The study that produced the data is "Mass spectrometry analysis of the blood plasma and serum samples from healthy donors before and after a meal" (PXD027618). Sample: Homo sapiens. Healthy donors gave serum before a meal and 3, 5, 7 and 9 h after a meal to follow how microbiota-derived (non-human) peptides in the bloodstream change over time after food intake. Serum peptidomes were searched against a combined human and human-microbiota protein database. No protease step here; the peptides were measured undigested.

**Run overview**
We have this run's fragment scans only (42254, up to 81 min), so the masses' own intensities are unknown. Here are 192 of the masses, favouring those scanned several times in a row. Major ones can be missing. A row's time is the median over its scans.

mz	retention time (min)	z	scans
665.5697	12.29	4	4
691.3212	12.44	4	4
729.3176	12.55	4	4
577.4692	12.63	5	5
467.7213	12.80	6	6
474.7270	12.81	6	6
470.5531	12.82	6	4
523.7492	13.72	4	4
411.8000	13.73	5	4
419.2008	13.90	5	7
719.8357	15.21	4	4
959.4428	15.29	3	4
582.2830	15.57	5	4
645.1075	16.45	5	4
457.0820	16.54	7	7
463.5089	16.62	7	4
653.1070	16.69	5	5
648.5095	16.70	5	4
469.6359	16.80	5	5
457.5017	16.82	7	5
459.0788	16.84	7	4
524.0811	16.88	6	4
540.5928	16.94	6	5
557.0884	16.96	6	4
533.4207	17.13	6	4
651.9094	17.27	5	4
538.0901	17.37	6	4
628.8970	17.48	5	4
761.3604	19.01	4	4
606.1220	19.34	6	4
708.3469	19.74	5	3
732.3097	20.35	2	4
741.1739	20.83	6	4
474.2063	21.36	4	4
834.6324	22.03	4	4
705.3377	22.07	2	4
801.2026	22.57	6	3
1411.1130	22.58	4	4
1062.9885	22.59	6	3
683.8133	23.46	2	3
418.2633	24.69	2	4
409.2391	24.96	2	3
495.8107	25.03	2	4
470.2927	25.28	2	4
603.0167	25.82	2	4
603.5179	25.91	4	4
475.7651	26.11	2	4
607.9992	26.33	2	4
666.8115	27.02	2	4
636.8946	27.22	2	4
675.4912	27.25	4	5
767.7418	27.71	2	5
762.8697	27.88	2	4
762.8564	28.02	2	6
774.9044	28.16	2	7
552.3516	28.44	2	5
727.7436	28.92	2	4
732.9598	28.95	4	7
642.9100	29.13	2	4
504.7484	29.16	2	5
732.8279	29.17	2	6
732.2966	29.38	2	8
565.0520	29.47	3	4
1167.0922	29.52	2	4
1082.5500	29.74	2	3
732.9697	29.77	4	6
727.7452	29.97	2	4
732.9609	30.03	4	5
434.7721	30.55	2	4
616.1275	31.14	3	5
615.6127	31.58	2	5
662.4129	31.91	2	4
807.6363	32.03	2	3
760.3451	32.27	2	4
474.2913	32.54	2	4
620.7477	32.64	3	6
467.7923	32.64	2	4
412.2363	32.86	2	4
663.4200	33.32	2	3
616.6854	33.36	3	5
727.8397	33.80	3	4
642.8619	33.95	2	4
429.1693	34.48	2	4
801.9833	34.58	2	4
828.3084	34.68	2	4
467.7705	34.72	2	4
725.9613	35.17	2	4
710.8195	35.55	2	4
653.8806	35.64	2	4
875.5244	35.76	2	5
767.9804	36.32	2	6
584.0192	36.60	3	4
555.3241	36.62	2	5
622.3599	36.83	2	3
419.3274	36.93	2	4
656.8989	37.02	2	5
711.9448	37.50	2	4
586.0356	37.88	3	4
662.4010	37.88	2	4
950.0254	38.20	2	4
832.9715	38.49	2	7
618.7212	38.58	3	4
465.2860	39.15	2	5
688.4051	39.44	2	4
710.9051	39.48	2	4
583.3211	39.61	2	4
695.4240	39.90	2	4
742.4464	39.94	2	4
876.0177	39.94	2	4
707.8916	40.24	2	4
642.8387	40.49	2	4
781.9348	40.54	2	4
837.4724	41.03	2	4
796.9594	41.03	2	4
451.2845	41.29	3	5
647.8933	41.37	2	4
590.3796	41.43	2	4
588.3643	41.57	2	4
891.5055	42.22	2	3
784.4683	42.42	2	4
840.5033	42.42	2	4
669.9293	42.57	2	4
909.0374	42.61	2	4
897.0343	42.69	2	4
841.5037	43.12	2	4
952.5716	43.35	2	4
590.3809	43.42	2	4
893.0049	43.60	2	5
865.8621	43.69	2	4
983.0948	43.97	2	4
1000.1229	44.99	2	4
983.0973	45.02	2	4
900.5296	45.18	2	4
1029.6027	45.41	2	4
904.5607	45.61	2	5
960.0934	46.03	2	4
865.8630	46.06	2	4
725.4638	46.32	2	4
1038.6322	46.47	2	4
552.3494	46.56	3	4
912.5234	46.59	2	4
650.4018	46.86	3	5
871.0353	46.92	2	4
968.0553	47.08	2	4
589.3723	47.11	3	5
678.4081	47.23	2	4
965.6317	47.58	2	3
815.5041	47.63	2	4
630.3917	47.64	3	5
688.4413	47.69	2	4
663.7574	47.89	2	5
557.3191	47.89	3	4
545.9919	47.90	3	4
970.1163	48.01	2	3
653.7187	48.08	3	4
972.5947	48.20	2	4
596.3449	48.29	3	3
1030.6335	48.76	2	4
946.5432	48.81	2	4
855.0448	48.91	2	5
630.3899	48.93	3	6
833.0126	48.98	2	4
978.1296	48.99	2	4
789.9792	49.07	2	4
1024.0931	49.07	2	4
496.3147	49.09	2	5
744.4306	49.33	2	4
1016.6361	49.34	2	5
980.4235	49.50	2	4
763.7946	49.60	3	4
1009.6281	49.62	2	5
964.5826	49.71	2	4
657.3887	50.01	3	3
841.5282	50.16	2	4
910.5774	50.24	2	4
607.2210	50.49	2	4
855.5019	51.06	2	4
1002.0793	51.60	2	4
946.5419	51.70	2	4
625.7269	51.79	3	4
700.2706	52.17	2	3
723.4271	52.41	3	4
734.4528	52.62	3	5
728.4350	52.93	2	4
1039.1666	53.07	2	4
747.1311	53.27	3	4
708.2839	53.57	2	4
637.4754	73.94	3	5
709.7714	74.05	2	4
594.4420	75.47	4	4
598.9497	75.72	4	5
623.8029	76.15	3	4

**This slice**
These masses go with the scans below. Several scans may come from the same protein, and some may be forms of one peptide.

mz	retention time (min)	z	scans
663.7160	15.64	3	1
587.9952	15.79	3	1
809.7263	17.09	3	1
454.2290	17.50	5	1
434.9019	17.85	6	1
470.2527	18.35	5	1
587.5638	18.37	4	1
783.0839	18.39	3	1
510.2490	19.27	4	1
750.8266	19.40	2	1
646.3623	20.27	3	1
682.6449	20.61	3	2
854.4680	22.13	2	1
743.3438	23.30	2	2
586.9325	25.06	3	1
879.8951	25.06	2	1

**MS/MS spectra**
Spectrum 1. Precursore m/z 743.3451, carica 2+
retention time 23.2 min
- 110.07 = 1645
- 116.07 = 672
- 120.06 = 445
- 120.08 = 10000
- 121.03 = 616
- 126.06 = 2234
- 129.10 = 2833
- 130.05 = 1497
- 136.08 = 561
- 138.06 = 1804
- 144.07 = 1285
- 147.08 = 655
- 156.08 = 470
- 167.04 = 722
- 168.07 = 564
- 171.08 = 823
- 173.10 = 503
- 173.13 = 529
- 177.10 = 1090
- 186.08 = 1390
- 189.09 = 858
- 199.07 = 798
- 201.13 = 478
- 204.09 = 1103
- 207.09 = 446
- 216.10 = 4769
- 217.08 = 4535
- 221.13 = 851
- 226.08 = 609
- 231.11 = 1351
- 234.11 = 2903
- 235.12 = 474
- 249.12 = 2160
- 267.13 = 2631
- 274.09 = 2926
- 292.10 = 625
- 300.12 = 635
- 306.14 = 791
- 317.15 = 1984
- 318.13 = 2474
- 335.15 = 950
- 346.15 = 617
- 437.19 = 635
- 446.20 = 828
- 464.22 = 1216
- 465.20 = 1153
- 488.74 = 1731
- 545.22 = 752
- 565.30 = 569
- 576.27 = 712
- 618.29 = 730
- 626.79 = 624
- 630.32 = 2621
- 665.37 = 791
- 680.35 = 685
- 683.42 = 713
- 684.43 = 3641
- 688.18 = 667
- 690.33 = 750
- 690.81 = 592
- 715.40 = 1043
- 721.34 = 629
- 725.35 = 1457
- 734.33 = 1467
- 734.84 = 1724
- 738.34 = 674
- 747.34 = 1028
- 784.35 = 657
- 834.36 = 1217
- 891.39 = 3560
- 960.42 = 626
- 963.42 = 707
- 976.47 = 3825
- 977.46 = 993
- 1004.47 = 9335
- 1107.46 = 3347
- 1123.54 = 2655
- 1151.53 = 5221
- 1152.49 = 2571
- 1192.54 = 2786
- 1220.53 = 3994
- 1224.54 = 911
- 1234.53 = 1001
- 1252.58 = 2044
Top hit: TESRGSESGIFTNT (99%)
Source protein: Fibrinogen alpha chain (FGA, P02671)
Peaks accounted for:
- y1, 120.06
- y2, 234.11
- y3, 335.15
- b3, 318.13
- b6, 618.29
- b7, 747.34
- b8, 834.36
- b9, 891.39
- b9++, 446.20
- b10, 1004.47
- b11, 1151.53
- b11++, 576.27
- b12, 1252.58
- b12++, 626.79
- y2-H2O, 216.10
- y2-NH3, 217.08
- y3-H2O, 317.15
- y4-H2O, 464.22
- y4-NH3, 465.20
- y7-H2O, 721.34
- b3-H2O, 300.12
- b9-H2O++, 437.19
- a10, 976.47
- a11, 1123.54
- parent-H2O++, 734.33
- parent-NH3++, 734.84
- FT-CO internal, 221.13
- FT internal, 249.12
- imm F, 120.08

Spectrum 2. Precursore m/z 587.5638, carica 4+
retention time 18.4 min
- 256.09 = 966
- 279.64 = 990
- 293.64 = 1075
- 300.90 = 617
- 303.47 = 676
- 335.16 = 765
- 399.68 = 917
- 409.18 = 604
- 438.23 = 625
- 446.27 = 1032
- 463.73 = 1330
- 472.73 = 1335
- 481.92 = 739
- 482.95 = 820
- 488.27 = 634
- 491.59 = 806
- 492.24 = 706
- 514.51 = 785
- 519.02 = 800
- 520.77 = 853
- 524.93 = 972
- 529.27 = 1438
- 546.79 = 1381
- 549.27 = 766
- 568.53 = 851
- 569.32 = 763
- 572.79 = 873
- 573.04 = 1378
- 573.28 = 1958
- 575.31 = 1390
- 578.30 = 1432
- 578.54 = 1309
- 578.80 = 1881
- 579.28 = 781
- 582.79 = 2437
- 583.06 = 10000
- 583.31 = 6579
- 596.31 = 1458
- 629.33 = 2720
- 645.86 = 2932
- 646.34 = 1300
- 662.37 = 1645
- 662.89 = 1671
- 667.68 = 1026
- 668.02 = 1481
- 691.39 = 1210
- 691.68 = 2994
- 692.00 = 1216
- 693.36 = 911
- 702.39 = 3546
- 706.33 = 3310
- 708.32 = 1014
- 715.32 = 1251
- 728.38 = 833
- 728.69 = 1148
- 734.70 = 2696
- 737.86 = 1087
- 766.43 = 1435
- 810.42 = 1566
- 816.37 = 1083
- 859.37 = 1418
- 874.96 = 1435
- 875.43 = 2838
Top hit: REYHTEKLVTSKGDKELRTG (90%)
Source protein: Fibrinogen alpha chain (FGA, P02671)
Peaks accounted for:
- y4, 446.27
- y5, 575.31
- y8++, 438.23
- y11++, 596.31
- y12++, 645.86
- y13++, 702.39
- y14++, 766.43
- b4++, 293.64
- b6, 816.37
- b7++, 472.73
- b8++, 529.27
- b9++, 578.80
- b10++, 629.33
- b12+++, 491.59
- y5-NH3++, 279.64
- b5-H2O++, 335.16
- b6-H2O++, 399.68
- b7-H2O++, 463.73
- b8-NH3++, 520.77
- b12-NH3++, 728.38
- parent-H2O++++, 583.06
- parent-NH3++++, 583.31

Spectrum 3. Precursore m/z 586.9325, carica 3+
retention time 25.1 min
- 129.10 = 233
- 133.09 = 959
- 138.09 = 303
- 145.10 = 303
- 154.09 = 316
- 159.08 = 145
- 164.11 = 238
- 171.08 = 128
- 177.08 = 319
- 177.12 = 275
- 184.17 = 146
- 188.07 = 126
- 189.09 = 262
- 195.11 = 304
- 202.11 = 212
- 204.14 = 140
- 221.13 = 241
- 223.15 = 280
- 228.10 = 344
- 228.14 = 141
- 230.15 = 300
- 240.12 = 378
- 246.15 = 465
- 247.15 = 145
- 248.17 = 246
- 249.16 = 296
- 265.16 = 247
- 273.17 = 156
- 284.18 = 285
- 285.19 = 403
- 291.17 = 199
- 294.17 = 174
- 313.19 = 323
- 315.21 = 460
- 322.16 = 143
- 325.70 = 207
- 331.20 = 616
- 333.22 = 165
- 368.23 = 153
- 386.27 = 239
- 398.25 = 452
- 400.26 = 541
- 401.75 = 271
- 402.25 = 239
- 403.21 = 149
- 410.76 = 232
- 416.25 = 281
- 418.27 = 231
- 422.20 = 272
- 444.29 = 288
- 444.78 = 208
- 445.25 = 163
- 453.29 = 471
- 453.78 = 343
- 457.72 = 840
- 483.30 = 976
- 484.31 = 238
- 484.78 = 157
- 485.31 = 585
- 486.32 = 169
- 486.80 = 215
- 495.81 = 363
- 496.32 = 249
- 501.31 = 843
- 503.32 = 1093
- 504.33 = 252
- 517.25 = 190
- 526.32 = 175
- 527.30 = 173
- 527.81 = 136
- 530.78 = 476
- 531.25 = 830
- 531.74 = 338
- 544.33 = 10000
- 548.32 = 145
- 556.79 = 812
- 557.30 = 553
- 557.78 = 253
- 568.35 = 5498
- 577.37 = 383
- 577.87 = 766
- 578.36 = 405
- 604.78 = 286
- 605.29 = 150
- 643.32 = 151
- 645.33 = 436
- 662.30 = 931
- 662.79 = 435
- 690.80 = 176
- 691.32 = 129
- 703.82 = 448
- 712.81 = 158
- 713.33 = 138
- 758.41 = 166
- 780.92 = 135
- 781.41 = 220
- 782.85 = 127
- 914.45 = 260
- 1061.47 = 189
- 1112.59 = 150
Top hit: HRHPDEAAFFDTASTG (90%)
Source protein: Fibrinogen alpha chain (FGA, P02671)
Peaks accounted for:
- b2, 294.17
- b5++, 322.16
- b7++, 422.20
- b8++, 457.72
- b9++, 531.25
- b10++, 604.78
- b11++, 662.30
- b12++, 712.81
- y2-H2O, 159.08
- b12-H2O++, 703.82
- b14-H2O++, 782.85

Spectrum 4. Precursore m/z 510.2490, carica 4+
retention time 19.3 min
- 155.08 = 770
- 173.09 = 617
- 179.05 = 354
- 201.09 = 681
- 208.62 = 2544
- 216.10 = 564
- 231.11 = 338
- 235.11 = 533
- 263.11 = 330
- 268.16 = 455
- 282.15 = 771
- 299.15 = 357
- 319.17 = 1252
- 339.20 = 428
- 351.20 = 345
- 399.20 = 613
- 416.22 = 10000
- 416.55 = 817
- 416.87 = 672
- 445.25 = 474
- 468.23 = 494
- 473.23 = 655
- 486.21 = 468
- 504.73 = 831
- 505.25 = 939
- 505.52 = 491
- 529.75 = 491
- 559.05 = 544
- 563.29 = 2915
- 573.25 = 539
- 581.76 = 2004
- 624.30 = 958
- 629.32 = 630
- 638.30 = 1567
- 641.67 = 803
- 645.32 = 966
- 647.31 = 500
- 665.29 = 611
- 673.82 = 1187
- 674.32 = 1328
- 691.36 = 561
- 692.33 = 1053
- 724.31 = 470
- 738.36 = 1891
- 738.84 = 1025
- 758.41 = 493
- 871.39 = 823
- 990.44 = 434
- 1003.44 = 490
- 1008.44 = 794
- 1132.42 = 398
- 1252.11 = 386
Top hit: NTKESSSHHPGIAEFPSRG (99%)
Source protein: Fibrinogen alpha chain (FGA, P02671)
Peaks accounted for:
- y3, 319.17
- y4, 416.22
- y4++, 208.62
- y5, 563.29
- y5++, 282.15
- y6, 692.33
- b2, 216.10
- b4, 473.23
- b6, 647.31
- b8, 871.39
- b9, 1008.44
- b9++, 504.73
- b11++, 581.76
- b12++, 638.30
- b13++, 673.82
- b14++, 738.36
- y4-NH3, 399.20
- y6-H2O, 674.32
- b9-H2O, 990.44
- b11-NH3++, 573.25
- PG internal, 155.08
- AE-CO internal, 173.09
- AE internal, 201.09
- PGI internal, 268.16

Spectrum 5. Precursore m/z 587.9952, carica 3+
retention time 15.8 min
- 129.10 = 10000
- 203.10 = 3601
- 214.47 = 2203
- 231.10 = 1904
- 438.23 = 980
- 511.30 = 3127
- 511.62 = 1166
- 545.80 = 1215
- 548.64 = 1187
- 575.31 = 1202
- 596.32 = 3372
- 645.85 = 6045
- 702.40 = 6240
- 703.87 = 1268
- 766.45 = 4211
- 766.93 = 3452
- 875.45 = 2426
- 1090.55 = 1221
Compared with scan 2, the neutral mass is about 585.26 Da lighter. Recurring here: that scan's y5, y8++, y11++, y12++, y13++ and y14++. Shifted by that mass: that scan's b6 to 231.10 (b2 here).
Top hit: TEKLVTSKGDKELRTG (90%)
Source protein: Fibrinogen alpha chain (FGA, P02671)
Peaks accounted for:
- y5, 575.31
- y8, 875.45
- y8++, 438.23
- y10++, 545.80
- y11++, 596.32
- y12++, 645.85
- y13++, 702.40
- y14++, 766.45
- y14+++, 511.30
- b2, 231.10
- a2, 203.10

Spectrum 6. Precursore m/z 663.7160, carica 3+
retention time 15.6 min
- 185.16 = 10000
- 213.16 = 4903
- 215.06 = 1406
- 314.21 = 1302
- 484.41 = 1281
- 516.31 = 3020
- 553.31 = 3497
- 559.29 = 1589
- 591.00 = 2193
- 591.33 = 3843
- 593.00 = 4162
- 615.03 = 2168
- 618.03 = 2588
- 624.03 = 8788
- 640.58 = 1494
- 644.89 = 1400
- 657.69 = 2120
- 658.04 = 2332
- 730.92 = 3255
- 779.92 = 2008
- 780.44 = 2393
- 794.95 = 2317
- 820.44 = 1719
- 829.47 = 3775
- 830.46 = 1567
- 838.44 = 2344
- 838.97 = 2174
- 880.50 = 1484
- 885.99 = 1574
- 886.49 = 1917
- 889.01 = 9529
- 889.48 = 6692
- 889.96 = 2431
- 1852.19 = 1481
Top hit: LVTSKGDKELRTGKEKVT (90%)
Source protein: Fibrinogen alpha chain (FGA, P02671)
Peaks accounted for:
- y9++, 516.31
- y11++, 644.89
- y13++, 730.92
- y14++, 794.95
- y16++, 889.01
- y16+++, 593.00
- b2, 213.16
- b3, 314.21
- b8, 829.47
- b16++, 885.99
- y16-NH3++, 880.50
- a2, 185.16
- parent-NH3+++, 658.04

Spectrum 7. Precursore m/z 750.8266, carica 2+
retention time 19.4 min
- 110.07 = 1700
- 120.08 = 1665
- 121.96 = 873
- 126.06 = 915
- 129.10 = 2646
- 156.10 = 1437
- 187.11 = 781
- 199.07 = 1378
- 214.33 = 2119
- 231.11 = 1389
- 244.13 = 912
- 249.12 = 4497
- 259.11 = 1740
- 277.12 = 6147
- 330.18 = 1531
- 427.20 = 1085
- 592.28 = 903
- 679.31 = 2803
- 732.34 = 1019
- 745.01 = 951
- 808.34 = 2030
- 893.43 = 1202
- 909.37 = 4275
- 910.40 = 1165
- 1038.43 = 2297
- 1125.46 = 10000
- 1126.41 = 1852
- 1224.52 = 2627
Top hit: EFVSETESRGSESG (90%)
Source protein: Fibrinogen alpha chain (FGA, P02671)
Peaks accounted for:
- y6, 592.28
- y7, 679.31
- y8, 808.34
- y10, 1038.43
- y11, 1125.46
- y12, 1224.52
- b2, 277.12
- b8, 909.37
- b2-H2O, 259.11
- a2, 249.12
- imm F, 120.08

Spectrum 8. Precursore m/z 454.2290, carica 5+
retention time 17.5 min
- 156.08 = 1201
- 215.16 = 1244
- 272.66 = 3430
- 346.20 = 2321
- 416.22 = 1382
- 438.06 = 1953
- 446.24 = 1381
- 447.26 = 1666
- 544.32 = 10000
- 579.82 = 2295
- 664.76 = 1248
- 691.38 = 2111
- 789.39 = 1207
Top hit: TNTKESSSHHPGIAEFPSRGK (90%)
Source protein: Fibrinogen alpha chain (FGA, P02671)
Peaks accounted for:
- y4, 447.26
- y5, 544.32
- y5++, 272.66
- y6, 691.38
- y6++, 346.20
- y8++, 446.24
- y11++, 579.82

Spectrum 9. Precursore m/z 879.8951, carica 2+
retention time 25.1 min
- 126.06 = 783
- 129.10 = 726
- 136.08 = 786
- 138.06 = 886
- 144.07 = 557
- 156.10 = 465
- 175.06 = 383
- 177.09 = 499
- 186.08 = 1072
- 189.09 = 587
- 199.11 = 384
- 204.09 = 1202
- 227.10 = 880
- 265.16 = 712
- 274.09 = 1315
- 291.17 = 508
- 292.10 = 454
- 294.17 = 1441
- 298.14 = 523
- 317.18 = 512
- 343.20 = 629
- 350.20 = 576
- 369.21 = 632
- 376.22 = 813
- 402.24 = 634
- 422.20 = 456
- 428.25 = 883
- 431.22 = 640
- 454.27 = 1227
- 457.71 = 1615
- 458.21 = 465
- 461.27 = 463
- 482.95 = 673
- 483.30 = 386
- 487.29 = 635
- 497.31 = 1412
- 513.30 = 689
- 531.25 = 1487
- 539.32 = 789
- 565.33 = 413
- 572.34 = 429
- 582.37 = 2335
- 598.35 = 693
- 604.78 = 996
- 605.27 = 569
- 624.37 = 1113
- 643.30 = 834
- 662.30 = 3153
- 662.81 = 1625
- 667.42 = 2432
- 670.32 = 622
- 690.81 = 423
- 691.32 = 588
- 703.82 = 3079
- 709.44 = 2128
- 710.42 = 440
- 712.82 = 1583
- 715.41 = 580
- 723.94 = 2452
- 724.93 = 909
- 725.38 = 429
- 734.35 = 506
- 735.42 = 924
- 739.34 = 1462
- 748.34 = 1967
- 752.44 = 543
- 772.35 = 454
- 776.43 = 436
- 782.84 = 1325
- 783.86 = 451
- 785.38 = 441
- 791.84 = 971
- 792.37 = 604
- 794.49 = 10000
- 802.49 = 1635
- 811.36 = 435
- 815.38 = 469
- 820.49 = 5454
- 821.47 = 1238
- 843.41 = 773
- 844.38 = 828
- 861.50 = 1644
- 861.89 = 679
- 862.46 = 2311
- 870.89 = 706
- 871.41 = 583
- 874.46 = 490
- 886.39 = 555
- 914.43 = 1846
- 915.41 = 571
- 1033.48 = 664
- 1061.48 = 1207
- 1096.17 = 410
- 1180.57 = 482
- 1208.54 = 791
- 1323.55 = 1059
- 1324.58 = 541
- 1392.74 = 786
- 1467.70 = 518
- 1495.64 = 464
Same neutral mass as scan 3, at another charge and at about the same time. The peaks in common include scan 3's b2, b8++, b9++, b10++, b11++ and b12++.
Top hit: HRHPDEAAFFDTASTG (99%)
Source protein: Fibrinogen alpha chain (FGA, P02671)
Peaks accounted for:
- y2, 177.09
- y15++, 811.36
- b2, 294.17
- b3, 431.22
- b5, 643.30
- b6, 772.35
- b8, 914.43
- b8++, 457.71
- b9, 1061.48
- b9++, 531.25
- b10, 1208.54
- b10++, 604.78
- b11++, 662.30
- b12++, 712.82
- b13++, 748.34
- b14++, 791.84
- b12-H2O++, 703.82
- b13-H2O++, 739.34
- b14-H2O++, 782.84
- a10, 1180.57
- parent-H2O++, 870.89

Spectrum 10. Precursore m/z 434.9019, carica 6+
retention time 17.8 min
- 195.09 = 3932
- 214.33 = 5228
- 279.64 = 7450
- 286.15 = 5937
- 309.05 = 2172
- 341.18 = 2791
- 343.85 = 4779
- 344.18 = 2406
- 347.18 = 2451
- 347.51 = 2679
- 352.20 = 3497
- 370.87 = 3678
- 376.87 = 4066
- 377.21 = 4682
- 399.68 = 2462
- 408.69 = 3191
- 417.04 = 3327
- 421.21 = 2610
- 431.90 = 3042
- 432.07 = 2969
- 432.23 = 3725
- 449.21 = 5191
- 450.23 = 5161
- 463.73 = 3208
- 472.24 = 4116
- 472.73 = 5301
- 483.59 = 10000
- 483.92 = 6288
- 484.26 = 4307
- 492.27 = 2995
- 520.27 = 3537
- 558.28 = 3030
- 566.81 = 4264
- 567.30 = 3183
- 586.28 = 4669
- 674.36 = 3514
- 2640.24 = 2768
Top hit: REYHTEKLVTSKGDKELRTGKE (90%)
Source protein: Fibrinogen alpha chain (FGA, P02671)
Peaks accounted for:
- y6++, 352.20
- y10++, 566.81
- y12++, 674.36
- y13+++, 483.59
- b2, 286.15
- b3, 449.21
- b4, 586.28
- b6++, 408.69
- b7++, 472.73
- y10-NH3++, 558.28
- b6-H2O++, 399.68
- b7-H2O++, 463.73
- b8-H2O++, 520.27
- parent-H2O^6, 431.90
- parent-NH3^6, 432.07
- parent-NH3^6 M+1, 432.23

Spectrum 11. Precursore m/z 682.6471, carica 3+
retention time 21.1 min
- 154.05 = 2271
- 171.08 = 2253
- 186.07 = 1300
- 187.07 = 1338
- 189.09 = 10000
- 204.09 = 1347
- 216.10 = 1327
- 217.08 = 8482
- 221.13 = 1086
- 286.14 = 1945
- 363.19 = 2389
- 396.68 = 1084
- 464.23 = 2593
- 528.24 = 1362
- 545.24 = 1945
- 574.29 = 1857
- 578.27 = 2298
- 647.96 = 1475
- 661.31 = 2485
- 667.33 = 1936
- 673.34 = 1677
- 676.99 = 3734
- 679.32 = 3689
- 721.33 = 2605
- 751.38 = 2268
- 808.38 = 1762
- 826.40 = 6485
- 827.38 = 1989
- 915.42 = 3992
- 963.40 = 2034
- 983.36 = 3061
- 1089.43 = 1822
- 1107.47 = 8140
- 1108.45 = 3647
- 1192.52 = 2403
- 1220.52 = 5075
Top hit: SETESRGSESGIFTNTKES (90%)
Source protein: Fibrinogen alpha chain (FGA, P02671)
Peaks accounted for:
- y3, 363.19
- y4, 464.23
- y5, 578.27
- y6, 679.32
- y7, 826.40
- y17++, 915.42
- b2, 217.08
- b9, 963.40
- b11, 1107.47
- b12, 1220.52
- y6-H2O, 661.31
- y7-H2O, 808.38
- b11-H2O, 1089.43
- a2, 189.09
- TN internal, 216.10

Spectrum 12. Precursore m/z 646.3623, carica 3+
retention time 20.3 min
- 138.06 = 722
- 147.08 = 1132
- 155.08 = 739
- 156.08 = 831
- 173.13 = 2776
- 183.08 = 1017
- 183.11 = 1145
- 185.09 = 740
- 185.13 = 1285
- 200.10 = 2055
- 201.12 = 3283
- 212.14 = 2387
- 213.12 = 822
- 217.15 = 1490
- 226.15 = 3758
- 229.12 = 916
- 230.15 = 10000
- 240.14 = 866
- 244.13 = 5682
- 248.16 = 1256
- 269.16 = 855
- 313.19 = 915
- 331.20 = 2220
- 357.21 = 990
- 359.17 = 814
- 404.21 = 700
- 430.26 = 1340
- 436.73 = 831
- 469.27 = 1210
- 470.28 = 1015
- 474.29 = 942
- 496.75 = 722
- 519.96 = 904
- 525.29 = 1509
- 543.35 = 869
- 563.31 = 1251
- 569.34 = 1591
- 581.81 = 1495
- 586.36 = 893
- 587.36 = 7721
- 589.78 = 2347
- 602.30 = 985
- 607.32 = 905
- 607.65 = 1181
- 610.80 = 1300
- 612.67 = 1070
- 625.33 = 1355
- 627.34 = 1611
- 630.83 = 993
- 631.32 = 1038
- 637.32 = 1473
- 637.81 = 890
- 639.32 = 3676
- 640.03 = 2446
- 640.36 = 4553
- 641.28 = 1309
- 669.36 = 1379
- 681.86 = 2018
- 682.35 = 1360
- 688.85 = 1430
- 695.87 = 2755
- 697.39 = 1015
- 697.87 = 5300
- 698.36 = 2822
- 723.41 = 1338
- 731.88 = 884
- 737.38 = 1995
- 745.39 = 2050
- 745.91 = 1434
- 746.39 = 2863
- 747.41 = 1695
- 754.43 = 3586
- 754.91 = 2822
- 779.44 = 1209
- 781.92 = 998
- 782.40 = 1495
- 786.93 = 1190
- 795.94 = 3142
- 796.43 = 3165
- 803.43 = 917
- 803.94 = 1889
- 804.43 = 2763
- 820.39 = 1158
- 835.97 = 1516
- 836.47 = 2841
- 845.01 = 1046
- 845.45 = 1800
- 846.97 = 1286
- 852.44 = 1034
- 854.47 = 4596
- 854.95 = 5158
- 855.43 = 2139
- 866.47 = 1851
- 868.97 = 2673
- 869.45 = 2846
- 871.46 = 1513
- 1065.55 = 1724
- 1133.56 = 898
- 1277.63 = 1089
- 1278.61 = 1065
Top hit: TKTVIGPDGHKEVTKEVV (99%)
Source protein: Fibrinogen alpha chain (FGA, P02671)
Peaks accounted for:
- y2, 217.15
- y4, 474.29
- y10++, 563.31
- y12++, 669.36
- y13++, 697.87
- y15++, 803.94
- y16++, 854.47
- b2, 230.15
- b3, 331.20
- b4, 430.26
- b5, 543.35
- b13++, 681.86
- b15++, 796.43
- y13-H2O++, 688.85
- y14-NH3++, 745.91
- y16-H2O++, 845.45
- b2-H2O, 212.14
- b2-NH3, 213.12
- b3-H2O, 313.19
- b9-NH3, 852.44
- parent-H2O+++, 640.36
- KEV internal, 357.21

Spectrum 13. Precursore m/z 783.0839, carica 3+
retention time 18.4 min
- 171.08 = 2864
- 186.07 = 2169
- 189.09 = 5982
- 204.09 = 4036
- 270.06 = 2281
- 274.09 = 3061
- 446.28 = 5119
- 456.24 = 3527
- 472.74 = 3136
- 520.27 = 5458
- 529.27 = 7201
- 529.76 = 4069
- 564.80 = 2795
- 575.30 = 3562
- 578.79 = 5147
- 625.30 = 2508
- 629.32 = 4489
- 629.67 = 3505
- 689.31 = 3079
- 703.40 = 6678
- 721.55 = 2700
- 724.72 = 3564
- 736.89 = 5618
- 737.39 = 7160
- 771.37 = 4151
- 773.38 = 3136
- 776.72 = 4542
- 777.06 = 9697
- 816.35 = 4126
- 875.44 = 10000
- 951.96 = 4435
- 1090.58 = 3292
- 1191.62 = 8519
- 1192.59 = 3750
Same neutral mass as scan 2, at another charge and at about the same time. Recurring here: scan 2's b6, b7++, b8++, b10++, y4 and y5.
Top hit: REYHTEKLVTSKGDKELRTG (90%)
Source protein: Fibrinogen alpha chain (FGA, P02671)
Peaks accounted for:
- y4, 446.28
- y5, 575.30
- y6, 703.40
- y8, 875.44
- y10, 1090.58
- y11, 1191.62
- b6, 816.35
- b7++, 472.74
- b8++, 529.27
- b10++, 629.32
- b12++, 736.89
- b8-H2O++, 520.27
- parent-H2O+++, 777.06
- b12++ M+1, 737.39

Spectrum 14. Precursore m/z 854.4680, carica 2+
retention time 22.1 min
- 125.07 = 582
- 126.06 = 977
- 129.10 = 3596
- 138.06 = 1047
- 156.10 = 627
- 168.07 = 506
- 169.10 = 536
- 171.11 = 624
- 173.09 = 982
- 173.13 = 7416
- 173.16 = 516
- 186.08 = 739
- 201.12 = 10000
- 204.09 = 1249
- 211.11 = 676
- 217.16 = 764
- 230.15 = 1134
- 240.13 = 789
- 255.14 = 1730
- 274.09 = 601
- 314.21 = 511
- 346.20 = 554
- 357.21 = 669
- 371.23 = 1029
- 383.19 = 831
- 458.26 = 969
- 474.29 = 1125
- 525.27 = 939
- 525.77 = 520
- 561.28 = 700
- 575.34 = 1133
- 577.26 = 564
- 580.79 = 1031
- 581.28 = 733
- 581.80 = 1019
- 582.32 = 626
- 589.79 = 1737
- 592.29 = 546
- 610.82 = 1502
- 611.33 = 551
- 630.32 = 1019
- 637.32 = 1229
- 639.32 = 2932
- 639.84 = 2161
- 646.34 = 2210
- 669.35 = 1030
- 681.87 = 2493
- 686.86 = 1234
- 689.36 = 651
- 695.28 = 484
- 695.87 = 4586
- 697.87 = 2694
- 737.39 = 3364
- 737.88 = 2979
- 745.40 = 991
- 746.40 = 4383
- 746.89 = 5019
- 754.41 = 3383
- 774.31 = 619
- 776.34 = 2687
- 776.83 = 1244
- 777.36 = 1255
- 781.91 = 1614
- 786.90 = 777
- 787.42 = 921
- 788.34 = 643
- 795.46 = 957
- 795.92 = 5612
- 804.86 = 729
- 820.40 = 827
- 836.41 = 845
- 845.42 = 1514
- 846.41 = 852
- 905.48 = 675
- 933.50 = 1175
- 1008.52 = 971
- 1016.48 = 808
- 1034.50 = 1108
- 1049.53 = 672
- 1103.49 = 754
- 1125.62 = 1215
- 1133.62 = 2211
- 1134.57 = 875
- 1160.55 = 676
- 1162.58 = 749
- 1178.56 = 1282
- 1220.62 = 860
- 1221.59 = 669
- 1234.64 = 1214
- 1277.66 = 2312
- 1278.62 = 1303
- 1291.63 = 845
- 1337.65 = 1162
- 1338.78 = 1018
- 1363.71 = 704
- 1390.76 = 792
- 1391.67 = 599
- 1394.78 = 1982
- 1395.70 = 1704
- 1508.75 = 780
Against scan 12, the neutral mass is about 229.14 Da lighter. Shared peaks include that scan's y2, y4, y12++ and y13++. Shifted by that mass, divided by the ion's charge: that scan's b4 to 201.12 (b2 here), b5 to 314.21 (b3 here), b15++ to 681.87 (b13++ here).
Top hit: TVIGPDGHKEVTKEVV (99%)
Source protein: Fibrinogen alpha chain (FGA, P02671)
Peaks accounted for:
- y2, 217.16
- y3, 346.20
- y4, 474.29
- y5, 575.34
- y10, 1125.62
- y12++, 669.35
- y13++, 697.87
- y14++, 754.41
- b2, 201.12
- b3, 314.21
- b4, 371.23
- b9, 905.48
- b12, 1234.64
- b13++, 681.87
- b14++, 746.40
- b15++, 795.92
- y13-NH3++, 689.36
- y14-H2O++, 745.40
- b14-H2O++, 737.39
- b14-NH3++, 737.88
- b15-NH3++, 787.42
- a2, 173.13
- KEV internal, 357.21
- IGPD internal, 383.19
- KEVT internal, 458.26

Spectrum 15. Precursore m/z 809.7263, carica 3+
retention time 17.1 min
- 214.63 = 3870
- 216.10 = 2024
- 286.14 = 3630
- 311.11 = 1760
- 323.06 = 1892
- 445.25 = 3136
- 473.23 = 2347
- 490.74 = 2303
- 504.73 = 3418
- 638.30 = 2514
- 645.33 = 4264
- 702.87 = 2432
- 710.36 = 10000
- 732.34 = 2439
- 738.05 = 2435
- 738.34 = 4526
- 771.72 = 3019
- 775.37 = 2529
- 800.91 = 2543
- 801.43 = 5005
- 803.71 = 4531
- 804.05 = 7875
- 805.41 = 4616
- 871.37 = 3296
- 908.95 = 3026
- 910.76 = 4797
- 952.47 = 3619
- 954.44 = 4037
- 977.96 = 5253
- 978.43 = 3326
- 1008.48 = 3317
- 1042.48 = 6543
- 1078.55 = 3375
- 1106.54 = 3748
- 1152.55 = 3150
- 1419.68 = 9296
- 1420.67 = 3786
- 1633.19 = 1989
Relative to scan 4, this peptide measures about 389.19 Da heavier. The peaks in common include that scan's b2, b4, b9++, b12++ and b14++. Moved by the same mass: that scan's y4 to 805.41 (y8 here), y5 to 952.47 (y9 here).
Top hit: NTKESSSHHPGIAEFPSRGKSSS (90%)
Source protein: Fibrinogen alpha chain (FGA, P02671)
Peaks accounted for:
- y8, 805.41
- y9, 952.47
- y11, 1152.55
- y14, 1419.68
- y14++, 710.36
- y19++, 977.96
- y20++, 1042.48
- y21++, 1106.54
- b2, 216.10
- b4, 473.23
- b8, 871.37
- b9++, 504.73
- b12++, 638.30
- b14++, 738.34
- parent-H2O+++, 803.71
- parent-NH3+++, 804.05

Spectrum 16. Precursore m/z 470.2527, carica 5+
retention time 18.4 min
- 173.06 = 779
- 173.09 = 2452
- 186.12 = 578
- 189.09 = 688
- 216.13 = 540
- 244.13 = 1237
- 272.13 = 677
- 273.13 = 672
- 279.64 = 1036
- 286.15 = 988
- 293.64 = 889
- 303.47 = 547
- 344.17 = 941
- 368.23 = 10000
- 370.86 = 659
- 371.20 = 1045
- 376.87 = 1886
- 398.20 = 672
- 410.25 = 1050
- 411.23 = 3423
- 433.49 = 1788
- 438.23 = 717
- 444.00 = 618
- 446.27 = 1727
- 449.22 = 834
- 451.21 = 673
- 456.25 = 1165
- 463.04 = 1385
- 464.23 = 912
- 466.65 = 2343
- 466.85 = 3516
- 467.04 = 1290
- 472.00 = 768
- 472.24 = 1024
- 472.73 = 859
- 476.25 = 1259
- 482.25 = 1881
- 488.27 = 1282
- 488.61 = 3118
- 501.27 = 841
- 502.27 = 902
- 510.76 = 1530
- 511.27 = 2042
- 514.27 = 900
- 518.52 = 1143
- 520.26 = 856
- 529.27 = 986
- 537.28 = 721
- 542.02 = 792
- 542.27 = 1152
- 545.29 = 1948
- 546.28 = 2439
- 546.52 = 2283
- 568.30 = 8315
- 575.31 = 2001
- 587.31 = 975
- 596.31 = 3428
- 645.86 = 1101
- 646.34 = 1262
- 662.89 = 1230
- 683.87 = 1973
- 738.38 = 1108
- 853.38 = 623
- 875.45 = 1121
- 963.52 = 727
The same neutral mass as scan 2, in a different charge state and at about the same time. The peaks in common include scan 2's b4++, b7++, b8++, y4, y5, y8++, y11++ and y12++.
Top hit: REYHTEKLVTSKGDKELRTG (90%)
Source protein: Fibrinogen alpha chain (FGA, P02671)
Peaks accounted for:
- y4, 446.27
- y5, 575.31
- y8, 875.45
- y8++, 438.23
- y9++, 502.27
- y11++, 596.31
- y12++, 645.86
- b2, 286.15
- b3, 449.22
- b4++, 293.64
- b7++, 472.73
- b8++, 529.27
- y5-NH3++, 279.64
- y10-NH3++, 537.28
- y11-H2O++, 587.31
- b8-H2O++, 520.26
- parent-H2O^5, 466.65
- parent-NH3^5, 466.85

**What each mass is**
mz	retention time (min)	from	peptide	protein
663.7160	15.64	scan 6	LVTSKGDKELRTGKEKVT	FGA
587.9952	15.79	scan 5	TEKLVTSKGDKELRTG	FGA
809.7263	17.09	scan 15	NTKESSSHHPGIAEFPSRGKSSS	FGA
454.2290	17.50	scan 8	TNTKESSSHHPGIAEFPSRGK	FGA
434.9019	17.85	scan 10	REYHTEKLVTSKGDKELRTGKE	FGA
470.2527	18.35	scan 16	REYHTEKLVTSKGDKELRTG	FGA
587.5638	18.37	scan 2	REYHTEKLVTSKGDKELRTG	FGA
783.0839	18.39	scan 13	REYHTEKLVTSKGDKELRTG	FGA
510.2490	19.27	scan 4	NTKESSSHHPGIAEFPSRG	FGA
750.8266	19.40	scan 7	EFVSETESRGSESG	FGA
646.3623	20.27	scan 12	TKTVIGPDGHKEVTKEVV	FGA
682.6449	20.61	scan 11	SETESRGSESGIFTNTKES	FGA
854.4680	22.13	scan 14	TVIGPDGHKEVTKEVV	FGA
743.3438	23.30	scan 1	TESRGSESGIFTNT	FGA
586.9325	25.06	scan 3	HRHPDEAAFFDTASTG	FGA
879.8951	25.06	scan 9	HRHPDEAAFFDTASTG	FGA

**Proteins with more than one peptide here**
- Scans 1, 2, 3, 4, 5, 6, 7, 8, 9, 10, 11, 12, 13, 14, 15 and 16: 13 peptides of Fibrinogen alpha chain (FGA, P02671). These scans cover residues 426-450, 466-483, 511-526 and 539-578 of its 866 residues.